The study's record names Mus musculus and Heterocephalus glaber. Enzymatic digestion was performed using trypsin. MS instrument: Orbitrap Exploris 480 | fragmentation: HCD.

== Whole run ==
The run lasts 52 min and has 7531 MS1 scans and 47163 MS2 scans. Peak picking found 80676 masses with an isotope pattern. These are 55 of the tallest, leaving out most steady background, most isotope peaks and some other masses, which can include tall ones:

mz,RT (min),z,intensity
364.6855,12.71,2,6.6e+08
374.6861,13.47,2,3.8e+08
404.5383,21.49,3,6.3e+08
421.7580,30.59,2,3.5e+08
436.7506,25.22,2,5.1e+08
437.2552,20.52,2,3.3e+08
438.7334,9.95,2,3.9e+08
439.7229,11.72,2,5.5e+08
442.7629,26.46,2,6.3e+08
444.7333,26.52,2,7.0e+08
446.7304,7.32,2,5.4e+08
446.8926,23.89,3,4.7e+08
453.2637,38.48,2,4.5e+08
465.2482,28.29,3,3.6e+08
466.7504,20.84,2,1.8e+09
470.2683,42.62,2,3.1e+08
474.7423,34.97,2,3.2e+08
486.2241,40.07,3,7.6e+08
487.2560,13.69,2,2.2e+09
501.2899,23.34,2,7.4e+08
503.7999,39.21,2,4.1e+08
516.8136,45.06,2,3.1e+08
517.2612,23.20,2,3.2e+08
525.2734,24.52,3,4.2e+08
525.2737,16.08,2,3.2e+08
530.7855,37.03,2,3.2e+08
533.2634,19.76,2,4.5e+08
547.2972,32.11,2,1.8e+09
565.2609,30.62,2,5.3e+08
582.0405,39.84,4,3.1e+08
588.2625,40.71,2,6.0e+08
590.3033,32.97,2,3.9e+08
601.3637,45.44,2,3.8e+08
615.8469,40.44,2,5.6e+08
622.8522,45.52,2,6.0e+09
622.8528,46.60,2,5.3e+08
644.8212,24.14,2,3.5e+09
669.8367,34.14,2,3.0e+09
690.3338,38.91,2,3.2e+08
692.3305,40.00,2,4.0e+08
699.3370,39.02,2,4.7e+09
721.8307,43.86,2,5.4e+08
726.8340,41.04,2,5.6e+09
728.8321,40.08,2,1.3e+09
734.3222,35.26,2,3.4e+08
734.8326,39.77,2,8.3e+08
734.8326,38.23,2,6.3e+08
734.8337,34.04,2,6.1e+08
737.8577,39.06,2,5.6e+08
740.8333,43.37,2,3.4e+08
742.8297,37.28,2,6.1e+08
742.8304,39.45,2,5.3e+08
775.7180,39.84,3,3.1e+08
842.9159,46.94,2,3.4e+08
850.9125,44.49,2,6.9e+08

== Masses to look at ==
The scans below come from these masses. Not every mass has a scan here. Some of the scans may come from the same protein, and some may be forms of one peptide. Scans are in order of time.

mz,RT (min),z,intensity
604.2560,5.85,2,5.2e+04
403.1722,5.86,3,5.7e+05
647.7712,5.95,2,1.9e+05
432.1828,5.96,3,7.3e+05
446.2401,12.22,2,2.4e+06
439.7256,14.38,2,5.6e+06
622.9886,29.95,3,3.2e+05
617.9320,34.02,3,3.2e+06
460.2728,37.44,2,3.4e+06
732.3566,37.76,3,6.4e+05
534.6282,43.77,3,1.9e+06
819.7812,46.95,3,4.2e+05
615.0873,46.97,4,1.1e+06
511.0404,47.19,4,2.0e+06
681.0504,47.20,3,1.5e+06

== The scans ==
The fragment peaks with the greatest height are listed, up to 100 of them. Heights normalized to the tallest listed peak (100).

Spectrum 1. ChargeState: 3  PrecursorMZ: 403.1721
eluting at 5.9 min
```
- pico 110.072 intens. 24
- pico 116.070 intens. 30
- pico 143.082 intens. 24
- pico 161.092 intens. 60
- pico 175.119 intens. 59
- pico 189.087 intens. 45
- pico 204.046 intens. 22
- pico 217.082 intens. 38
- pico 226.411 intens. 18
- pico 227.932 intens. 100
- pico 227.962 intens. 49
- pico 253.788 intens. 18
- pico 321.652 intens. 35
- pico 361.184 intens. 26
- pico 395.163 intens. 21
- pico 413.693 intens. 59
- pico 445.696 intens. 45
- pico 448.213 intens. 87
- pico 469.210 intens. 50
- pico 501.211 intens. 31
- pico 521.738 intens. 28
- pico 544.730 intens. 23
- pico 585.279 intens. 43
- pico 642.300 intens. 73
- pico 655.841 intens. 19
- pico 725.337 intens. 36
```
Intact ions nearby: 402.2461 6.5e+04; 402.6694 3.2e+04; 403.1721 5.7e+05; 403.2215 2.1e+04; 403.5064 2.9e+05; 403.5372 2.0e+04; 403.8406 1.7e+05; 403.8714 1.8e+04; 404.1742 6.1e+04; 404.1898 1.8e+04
Fragment ions:
y1+ +R	175.12
y3+ +AD	361.18
y4+ +S	448.21
y5+ +H	585.28
y6+ +G	642.30
y6++	321.65
y7++ +M[+15.9949]	395.16
y8++ +T	445.70
b2+ +TS	189.09
y7-CH4SO+	725.34
y8-CH4SO++	413.69
y9-H2O++	501.21
y10-H2O++	544.73
a2+	161.09
internal SE	217.08
Imm-H	110.07
Proposed peptide: TSETM[+15.9949]GHSADR 99%

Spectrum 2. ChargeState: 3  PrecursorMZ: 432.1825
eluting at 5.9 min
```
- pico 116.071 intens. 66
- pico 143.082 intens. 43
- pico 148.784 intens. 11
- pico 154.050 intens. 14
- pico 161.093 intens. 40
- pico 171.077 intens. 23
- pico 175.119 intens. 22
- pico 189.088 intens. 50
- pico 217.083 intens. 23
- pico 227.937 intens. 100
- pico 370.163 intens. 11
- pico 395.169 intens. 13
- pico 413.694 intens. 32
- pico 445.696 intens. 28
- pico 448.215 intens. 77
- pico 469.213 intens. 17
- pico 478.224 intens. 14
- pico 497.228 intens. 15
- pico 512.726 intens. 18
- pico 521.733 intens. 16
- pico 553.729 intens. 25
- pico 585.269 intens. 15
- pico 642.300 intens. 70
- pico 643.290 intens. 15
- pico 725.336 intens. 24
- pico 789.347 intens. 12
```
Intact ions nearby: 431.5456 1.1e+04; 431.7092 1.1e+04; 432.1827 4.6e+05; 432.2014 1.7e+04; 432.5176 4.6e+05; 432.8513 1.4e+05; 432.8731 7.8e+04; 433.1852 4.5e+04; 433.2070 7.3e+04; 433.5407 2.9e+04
Relative to scan 1, this peptide measures about 87.03 Da heavier. Shared peaks include scan 1's y1+, y4+, y5+, y6+, y7++ and y8++.
Fragment ions:
y1+ +R	175.12
y4+ +SAD	448.22
y5+ +H	585.27
y6+ +G	642.30
y7++ +M[+15.9949]	395.17
y8++ +T	445.70
y10++ +SE	553.73
b2+ +ST	189.09
y7-CH4SO+	725.34
y8-CH4SO++	413.69
y10-CH4SO++	521.73
b2-H2O+	171.08
a2+	161.09
internal SE	217.08
Proposed peptide: STSETM[+15.9949]GHSADR 99%

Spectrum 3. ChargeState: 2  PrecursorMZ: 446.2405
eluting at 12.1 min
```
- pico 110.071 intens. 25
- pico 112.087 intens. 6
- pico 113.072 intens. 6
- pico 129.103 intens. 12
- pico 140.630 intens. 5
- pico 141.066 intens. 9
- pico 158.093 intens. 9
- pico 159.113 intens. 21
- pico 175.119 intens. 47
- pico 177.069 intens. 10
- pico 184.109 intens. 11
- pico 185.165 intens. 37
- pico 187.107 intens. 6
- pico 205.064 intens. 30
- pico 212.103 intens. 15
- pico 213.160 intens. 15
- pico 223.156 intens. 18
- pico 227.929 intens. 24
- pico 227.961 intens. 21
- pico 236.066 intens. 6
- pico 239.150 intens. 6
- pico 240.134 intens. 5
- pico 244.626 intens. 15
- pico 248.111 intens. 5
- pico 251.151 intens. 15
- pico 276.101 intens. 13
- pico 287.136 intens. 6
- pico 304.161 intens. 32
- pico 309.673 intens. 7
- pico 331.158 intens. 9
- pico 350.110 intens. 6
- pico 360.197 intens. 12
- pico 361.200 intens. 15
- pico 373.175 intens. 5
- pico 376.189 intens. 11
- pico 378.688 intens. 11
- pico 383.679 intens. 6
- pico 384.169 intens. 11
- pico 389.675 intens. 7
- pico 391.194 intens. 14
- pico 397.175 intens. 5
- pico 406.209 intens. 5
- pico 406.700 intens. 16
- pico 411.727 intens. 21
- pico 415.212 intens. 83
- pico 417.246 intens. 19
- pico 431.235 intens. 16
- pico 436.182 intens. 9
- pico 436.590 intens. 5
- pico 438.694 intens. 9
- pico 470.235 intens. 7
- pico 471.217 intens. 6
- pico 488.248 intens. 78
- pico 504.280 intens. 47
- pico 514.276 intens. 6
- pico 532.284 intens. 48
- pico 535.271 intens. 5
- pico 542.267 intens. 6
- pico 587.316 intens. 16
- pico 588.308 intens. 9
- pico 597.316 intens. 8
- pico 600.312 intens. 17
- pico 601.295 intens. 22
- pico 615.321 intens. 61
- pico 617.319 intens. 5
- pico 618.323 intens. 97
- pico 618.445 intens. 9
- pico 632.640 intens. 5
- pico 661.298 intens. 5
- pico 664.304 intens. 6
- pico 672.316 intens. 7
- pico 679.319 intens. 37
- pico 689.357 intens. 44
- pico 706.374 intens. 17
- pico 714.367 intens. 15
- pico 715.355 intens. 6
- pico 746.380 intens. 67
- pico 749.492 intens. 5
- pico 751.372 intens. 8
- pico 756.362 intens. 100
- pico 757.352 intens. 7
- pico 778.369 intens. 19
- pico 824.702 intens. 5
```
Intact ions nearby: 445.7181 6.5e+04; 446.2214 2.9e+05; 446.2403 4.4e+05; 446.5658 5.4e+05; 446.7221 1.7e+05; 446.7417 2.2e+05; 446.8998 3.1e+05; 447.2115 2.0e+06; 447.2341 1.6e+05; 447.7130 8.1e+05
Fragment ions:
y1+ +R	175.12
y4+ +AAN	431.24
y6+ +M[+15.9949]T	679.32
b2+ +LV	213.16
b3+ +M[+15.9949]	360.20
b5+ +TA	532.28
y1-NH3+	158.09
y6-CH4SO+	615.32
y6-H2O+	661.30
y6-H2O++	331.16
b5-H2O+	514.28
a2+	185.17
Imm-R-NH3	112.09
Proposed peptide: LVM[+15.9949]TAANR 99%
Further peaks fit a co-eluting peptide: M[+15.9949]GANSLER/2 at m/z 447.21, with b2+ 205.06, b3+ 276.10, y2+ 304.16, y3+ 417.25, y4+ 504.28, y5+ 618.32, y6+ 689.36, y7+ 746.38

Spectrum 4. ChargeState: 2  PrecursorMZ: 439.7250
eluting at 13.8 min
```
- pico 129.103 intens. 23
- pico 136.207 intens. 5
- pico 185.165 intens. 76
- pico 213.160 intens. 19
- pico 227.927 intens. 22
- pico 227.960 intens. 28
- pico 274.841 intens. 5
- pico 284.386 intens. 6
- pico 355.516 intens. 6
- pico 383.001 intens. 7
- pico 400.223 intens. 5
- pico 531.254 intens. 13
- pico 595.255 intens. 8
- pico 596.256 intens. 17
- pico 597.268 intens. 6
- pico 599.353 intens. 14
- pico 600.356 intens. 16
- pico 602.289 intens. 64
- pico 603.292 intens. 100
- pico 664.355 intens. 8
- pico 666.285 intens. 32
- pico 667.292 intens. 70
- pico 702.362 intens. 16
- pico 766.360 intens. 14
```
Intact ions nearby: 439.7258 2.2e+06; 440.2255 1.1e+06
Fragment ions:
y5+	595.26
y6+ +A	666.29
b2+ +VL	213.16
b6+	603.29
y5-CH4SO+	531.25
y6-CH4SO+	602.29
a2+	185.17
Proposed peptide: VLADGM[+15.9949]TR 90%

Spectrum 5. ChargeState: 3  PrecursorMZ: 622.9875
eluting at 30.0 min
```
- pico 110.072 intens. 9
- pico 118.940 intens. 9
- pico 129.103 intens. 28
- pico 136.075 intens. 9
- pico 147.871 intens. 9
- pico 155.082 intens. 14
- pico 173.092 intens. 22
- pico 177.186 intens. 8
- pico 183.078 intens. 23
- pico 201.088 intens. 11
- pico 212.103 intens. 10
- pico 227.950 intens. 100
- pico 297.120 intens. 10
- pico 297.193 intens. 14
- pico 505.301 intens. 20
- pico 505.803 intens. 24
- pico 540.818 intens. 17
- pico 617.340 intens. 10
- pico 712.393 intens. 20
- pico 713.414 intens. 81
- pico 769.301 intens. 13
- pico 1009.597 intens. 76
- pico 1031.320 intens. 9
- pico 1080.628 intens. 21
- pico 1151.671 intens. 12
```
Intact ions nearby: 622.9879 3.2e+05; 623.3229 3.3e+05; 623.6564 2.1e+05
Fragment ions:
y6+	713.41
y9+ +PAK	1009.60
y9++	505.30
y10+ +A	1080.63
y10++	540.82
y11+ +A	1151.67
y14++ +GTN	712.39
b2+ +EA	201.09
b2-H2O+	183.08
b4-H2O+	297.12
a2+	173.09
internal PG	155.08
internal PAK	297.19
y9++ isotope	505.80
Proposed peptide: EAGGEGTNAAPAKPGVWVR 90%

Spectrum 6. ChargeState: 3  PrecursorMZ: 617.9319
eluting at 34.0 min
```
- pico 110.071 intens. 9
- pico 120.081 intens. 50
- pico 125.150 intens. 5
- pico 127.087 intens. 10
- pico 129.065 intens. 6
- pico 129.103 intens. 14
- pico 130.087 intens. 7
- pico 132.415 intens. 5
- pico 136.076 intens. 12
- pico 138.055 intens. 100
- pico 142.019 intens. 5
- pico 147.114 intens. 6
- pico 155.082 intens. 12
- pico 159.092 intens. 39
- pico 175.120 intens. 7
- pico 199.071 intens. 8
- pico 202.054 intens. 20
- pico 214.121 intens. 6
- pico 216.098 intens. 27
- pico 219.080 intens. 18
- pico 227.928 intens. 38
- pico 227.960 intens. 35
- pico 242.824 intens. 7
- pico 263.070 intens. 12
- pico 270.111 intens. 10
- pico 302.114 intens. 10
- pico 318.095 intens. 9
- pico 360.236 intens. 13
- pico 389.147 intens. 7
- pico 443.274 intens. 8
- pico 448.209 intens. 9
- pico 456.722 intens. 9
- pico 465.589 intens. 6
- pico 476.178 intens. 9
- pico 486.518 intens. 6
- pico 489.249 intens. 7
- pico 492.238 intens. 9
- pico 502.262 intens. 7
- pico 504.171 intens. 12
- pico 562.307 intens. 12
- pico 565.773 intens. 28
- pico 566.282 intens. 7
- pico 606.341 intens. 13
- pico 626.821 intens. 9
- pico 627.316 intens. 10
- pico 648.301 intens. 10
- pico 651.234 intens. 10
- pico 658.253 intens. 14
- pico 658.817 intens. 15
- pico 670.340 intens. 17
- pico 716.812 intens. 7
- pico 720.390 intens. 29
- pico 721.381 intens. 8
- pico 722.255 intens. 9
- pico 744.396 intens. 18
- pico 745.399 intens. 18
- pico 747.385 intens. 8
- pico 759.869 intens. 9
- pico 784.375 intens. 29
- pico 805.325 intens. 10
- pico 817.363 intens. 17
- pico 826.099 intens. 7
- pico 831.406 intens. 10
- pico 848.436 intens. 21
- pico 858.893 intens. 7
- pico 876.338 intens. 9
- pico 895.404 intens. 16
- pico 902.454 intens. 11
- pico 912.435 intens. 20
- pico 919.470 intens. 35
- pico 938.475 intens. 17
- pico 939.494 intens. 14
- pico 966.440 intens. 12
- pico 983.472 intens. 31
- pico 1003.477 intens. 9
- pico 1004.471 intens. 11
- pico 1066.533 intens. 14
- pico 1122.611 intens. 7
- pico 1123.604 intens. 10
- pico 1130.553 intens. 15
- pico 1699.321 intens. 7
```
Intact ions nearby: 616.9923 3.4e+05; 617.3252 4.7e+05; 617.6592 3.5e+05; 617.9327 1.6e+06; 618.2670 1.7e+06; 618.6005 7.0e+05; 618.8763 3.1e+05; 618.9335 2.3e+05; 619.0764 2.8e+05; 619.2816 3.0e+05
Fragment ions:
y1+ +K	147.11
y3+ +GR	360.24
y5+ +YM[+15.9949]	670.34
y6+ +N	784.38
y7+ +Q	912.44
y7++	456.72
y8+ +A	983.47
y8++	492.24
y9+ +F	1130.55
y9++	565.77
y10++ +W	658.82
y13++ +DSD	817.36
b2+ +AM[+15.9949]	219.08
b6+	722.26
y1-H2O+	129.10
y1-NH3+	130.09
y4-CH4SO+	443.27
y7-CH4SO+	848.44
y7-NH3+	895.40
y7-NH3++	448.21
y8-CH4SO+	919.47
y8-NH3+	966.44
b2-CH4SO+	155.08
b3-CH4SO+	270.11
internal DSD	318.10
internal SDW	389.15
internal DSDW	504.17
Imm-F	120.08
Imm-Y	136.08
Imm-W	159.09
Proposed peptide: AM[+15.9949]DSDWFAQNYM[+15.9949]GRK 99%

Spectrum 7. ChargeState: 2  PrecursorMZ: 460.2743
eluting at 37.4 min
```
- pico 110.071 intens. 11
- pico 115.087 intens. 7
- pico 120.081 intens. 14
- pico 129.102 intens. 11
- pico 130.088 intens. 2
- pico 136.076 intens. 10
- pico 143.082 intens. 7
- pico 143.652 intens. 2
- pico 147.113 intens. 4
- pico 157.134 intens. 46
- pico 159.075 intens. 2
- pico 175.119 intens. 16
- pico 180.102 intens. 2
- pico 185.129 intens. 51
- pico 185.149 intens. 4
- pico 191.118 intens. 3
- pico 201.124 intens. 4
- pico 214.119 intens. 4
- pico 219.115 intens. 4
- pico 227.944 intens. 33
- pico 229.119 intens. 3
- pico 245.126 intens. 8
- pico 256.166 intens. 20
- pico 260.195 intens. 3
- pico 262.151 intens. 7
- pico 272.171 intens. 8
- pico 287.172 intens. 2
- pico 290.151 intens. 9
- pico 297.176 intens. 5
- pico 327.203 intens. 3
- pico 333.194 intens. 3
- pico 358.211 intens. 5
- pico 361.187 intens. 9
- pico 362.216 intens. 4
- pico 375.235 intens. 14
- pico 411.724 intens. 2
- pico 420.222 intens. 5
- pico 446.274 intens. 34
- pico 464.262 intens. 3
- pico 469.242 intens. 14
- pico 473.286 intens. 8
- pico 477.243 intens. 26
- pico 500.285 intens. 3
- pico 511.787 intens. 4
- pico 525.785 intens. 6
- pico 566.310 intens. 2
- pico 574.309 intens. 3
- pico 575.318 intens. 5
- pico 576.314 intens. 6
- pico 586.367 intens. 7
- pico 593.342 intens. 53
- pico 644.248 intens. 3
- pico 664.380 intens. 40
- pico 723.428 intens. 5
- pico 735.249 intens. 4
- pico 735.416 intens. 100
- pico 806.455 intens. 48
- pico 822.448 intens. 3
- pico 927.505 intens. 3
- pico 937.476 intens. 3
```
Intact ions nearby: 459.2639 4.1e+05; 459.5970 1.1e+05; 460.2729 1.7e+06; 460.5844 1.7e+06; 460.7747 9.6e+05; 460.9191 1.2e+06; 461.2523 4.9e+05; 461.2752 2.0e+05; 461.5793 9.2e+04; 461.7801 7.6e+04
Fragment ions:
y1+ +R	175.12
y2+ +S	262.15
y3+ +I	375.24
y4+ +A	446.27
y5+ +F	593.34
y5++	297.18
y6+ +A	664.38
y7+ +A	735.42
y8+ +A	806.46
b2+ +LA	185.13
b3+ +A	256.17
b4+ +A	327.20
y2-NH3+	245.13
y3-NH3+	358.21
y5-NH3+	576.31
a2+	157.13
internal AA-CO	115.09
internal AA	143.08
internal AF-CO	191.12
internal IS	201.12
internal AAA	214.12
internal AF	219.12
internal AAF	290.15
internal AAAF	361.19
Imm-F	120.08
Proposed peptide: LAAAFAISR 99%

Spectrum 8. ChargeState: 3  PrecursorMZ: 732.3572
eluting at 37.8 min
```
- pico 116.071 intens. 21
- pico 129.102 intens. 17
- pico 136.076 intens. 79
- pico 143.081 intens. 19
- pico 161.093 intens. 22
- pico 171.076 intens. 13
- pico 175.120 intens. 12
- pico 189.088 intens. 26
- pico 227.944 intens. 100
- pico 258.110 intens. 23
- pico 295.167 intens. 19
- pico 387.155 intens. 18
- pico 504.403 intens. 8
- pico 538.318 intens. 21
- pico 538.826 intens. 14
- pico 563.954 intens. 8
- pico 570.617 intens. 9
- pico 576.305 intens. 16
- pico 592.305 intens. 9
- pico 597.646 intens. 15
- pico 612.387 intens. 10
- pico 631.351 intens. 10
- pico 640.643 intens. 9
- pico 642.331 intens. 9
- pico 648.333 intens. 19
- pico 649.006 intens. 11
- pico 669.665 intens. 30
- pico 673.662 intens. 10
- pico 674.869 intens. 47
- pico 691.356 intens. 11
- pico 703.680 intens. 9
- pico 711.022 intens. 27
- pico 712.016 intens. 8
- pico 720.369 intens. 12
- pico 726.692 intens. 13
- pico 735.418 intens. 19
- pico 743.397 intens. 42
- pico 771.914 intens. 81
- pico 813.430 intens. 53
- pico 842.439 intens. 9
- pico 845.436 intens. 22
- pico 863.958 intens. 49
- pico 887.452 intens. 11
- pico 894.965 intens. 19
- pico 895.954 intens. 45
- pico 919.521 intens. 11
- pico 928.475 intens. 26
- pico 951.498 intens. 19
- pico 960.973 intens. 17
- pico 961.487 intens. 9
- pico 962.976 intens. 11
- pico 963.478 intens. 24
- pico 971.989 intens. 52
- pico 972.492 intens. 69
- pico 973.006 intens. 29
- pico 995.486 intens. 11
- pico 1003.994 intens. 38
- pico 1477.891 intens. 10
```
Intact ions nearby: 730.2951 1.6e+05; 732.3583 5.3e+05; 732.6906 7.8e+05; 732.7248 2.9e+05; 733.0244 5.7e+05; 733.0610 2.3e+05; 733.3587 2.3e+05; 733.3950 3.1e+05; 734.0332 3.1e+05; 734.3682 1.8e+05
Compared with scan 2, this peptide measures about 900.52 Da heavier. The peaks in common include that scan's b2+ and y1+. Moved by the same mass, divided by the ion's charge: that scan's y7++ to 845.44 (y16++ here), y8++ to 895.95 (y17++ here), y10++ to 1003.99 (y19++ here).
Fragment ions:
y1+ +R	175.12
y7+	735.42
y9+ +LA	919.52
y10++ +R	538.32
y12++ +AD	631.35
y13++ +S	674.87
y14++ +H	743.40
y15++ +G	771.91
y16++ +M[+15.9949]	845.44
y17++ +T	895.95
y19++ +SE	1003.99
y19+++	669.67
b2+ +ST	189.09
y5-NH3+	576.31
y16-CH4SO++	813.43
y17-CH4SO++	863.96
y17-NH3++	887.45
y19-CH4SO++	971.99
y19-NH3++	995.49
b2-H2O+	171.08
b3-H2O+	258.11
b4-H2O+	387.16
a2+	161.09
parent-CH4SO+++	711.02
parent-NH3+++	726.69
y19-CH4SO++ isotope	972.49
Proposed peptide: STSETM[+15.9949]GHSADRLAAAFAISR 99%

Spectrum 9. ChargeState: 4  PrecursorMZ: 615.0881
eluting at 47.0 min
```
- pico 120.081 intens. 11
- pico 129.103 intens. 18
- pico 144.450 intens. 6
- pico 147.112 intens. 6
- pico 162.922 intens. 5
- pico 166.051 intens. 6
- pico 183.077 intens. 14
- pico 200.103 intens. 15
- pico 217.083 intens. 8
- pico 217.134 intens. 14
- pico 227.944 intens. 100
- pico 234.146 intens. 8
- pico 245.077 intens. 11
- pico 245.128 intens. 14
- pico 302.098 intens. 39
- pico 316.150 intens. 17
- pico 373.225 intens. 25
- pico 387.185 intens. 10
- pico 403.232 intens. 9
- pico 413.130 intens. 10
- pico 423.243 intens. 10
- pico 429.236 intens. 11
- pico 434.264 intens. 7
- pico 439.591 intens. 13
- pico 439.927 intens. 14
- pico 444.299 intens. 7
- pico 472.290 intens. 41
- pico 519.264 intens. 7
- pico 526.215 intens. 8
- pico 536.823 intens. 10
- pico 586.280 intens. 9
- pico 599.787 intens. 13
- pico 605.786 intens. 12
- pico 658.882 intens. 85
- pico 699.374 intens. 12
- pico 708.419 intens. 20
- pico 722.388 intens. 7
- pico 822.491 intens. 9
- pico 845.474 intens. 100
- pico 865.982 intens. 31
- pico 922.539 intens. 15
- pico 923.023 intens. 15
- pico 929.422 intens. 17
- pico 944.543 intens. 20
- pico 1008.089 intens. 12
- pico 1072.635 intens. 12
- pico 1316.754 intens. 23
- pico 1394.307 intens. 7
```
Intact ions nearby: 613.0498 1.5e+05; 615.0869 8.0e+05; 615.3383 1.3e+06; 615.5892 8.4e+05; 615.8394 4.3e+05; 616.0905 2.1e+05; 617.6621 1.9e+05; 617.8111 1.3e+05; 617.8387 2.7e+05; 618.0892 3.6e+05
Fragment ions:
y1+ +K	147.11
y2+ +S	234.15
y4+ +TV	434.26
y8+	845.47
y8++	423.24
y9+ +V	944.54
y10+ +K	1072.64
y10++	536.82
y12+ +PF	1316.75
y12++	658.88
y12+++	439.59
y13++ +V	708.42
y16++ +SDI	865.98
y17++ +L	922.54
b2+ +AQ	200.10
b9+	929.42
y1-H2O+	129.10
b2-NH3+	183.08
internal DE-CO	217.08
internal PF-CO	217.13
internal DE	245.08
internal PF	245.13
internal DEG	302.10
internal LSD	316.15
internal PFK	373.23
internal LLSD	429.24
internal VPFK	472.29
Imm-F	120.08
y12+++ isotope	439.93
Proposed peptide: AQDEGLLSDIVPFKVPGKETVSK 99%

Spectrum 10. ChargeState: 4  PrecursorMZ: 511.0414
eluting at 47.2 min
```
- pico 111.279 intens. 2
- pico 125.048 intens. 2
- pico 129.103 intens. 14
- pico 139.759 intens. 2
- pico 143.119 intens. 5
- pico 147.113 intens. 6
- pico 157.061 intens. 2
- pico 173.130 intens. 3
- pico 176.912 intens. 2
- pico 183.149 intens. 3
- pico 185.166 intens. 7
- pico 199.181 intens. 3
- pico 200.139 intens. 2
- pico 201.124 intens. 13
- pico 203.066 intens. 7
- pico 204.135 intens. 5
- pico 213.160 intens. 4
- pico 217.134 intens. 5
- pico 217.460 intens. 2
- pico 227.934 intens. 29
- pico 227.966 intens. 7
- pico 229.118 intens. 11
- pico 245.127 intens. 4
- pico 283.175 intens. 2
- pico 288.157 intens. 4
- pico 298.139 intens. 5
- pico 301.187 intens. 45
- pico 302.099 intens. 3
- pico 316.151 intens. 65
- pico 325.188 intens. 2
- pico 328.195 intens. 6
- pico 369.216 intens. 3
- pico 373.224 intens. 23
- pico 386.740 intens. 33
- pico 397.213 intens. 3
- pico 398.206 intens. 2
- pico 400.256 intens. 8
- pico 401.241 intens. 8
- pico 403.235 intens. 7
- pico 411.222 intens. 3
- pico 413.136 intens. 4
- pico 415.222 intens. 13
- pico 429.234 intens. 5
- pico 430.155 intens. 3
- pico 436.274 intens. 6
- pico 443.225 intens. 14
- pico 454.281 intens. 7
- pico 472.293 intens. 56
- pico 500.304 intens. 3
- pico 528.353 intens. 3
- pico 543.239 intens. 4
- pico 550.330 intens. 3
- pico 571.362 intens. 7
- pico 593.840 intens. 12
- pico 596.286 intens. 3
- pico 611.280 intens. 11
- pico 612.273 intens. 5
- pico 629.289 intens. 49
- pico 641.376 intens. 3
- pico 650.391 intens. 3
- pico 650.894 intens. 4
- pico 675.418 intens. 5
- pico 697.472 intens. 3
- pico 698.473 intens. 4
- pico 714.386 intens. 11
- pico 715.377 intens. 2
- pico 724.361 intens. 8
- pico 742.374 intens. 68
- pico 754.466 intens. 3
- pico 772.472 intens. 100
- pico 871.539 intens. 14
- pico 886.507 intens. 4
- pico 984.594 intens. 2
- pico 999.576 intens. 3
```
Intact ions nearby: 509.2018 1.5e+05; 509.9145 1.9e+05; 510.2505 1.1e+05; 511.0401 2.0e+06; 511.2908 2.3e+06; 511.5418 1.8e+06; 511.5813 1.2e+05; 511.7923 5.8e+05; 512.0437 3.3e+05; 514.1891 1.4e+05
Fragment ions:
y1+ +K	147.11
y2+ +G	204.14
y3+ +P	301.19
y4+ +V	400.26
y5+ +K	528.35
y6+ +F	675.42
y7+ +P	772.47
y7++	386.74
y8+ +V	871.54
y8++	436.27
y10++ +DI	550.33
y11++ +S	593.84
y12++ +L	650.39
b2+ +KA	200.14
b3+ +Q	328.20
b4+ +D	443.23
b6+ +EG	629.29
b7+ +L	742.37
y1-H2O+	129.10
y3-H2O+	283.18
b6-H2O+	611.28
b7-H2O+	724.36
internal LS-CO	173.13
internal IV-CO	185.17
internal LS	201.12
internal SD	203.07
internal IV	213.16
internal PF-CO	217.13
internal DI	229.12
internal PF	245.13
internal LSD-H2O	298.14
internal DEG	302.10
internal LSD	316.15
internal PFK	373.22
internal SDIV	415.22
internal LLSD	429.23
internal QDEG	430.16
internal VPFK	472.29
y12++ isotope	650.89
Proposed peptide: KAQDEGLLSDIVPFKVPGK 99%

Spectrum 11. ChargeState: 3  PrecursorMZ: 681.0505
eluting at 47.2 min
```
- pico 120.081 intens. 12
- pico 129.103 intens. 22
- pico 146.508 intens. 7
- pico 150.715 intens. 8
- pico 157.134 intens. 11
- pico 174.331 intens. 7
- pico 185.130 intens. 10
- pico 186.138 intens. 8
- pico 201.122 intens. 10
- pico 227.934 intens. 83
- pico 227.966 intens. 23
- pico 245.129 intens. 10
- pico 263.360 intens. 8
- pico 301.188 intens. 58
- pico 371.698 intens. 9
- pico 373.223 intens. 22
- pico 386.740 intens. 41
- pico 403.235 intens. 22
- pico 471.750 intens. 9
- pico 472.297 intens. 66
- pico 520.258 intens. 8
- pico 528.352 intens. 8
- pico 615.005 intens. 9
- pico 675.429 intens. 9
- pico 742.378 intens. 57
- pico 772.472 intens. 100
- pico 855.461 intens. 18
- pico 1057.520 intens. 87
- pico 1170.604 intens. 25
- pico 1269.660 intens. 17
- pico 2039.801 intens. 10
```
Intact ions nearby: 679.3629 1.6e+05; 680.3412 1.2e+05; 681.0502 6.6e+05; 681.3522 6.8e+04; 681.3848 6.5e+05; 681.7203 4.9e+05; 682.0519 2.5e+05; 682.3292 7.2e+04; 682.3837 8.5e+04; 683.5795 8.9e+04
Same neutral mass as scan 10, in a different charge state and at about the same time. Recurring here: scan 10's b7+, y3+, y5+, y7+ and y7++.
Fragment ions:
y3+ +PGK	301.19
y5+ +KV	528.35
y7+ +PF	772.47
y7++	386.74
b7+	742.38
b8+ +L	855.46
b9++ +S	471.75
b10+ +D	1057.52
b11+ +I	1170.60
y1-H2O+	129.10
b10-H2O++	520.26
internal LS	201.12
internal PF	245.13
internal PFK	373.22
internal VPFK	472.30
Imm-F	120.08
Proposed peptide: KAQDEGLLSDIVPFKVPGK 99%

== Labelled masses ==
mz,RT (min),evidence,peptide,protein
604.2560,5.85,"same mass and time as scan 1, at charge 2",TSETM[+15.9949]GHSADR,HADHB
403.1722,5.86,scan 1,TSETM[+15.9949]GHSADR,HADHB
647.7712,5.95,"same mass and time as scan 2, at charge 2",STSETM[+15.9949]GHSADR,HADHB
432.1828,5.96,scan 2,STSETM[+15.9949]GHSADR,HADHB
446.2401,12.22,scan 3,LVM[+15.9949]TAANR,HADHB
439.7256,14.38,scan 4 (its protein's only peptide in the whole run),VLADGM[+15.9949]TR,Hmgcr (rests on one peptide)
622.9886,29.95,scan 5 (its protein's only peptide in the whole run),EAGGEGTNAAPAKPGVWVR,Timm29 (rests on one peptide)
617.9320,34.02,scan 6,AM[+15.9949]DSDWFAQNYM[+15.9949]GRK,HADHB
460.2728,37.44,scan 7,LAAAFAISR,HADHB
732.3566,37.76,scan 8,STSETM[+15.9949]GHSADRLAAAFAISR,HADHB
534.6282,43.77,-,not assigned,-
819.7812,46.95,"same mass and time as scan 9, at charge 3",AQDEGLLSDIVPFKVPGKETVSK,HADHB
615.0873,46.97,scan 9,AQDEGLLSDIVPFKVPGKETVSK,HADHB
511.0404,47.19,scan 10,KAQDEGLLSDIVPFKVPGK,HADHB
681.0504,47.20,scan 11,KAQDEGLLSDIVPFKVPGK,HADHB

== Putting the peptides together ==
- Scans 1, 2, 3, 6, 7, 8, 9, 10 and 11: 8 peptides of Trifunctional enzyme subunit beta, mitochondrial (HADHB, A0A0P6J9P3, Heterocephalus glaber). These scans cover residues 219-239, 255-278, 393-407 and 438-445 of its 475 residues.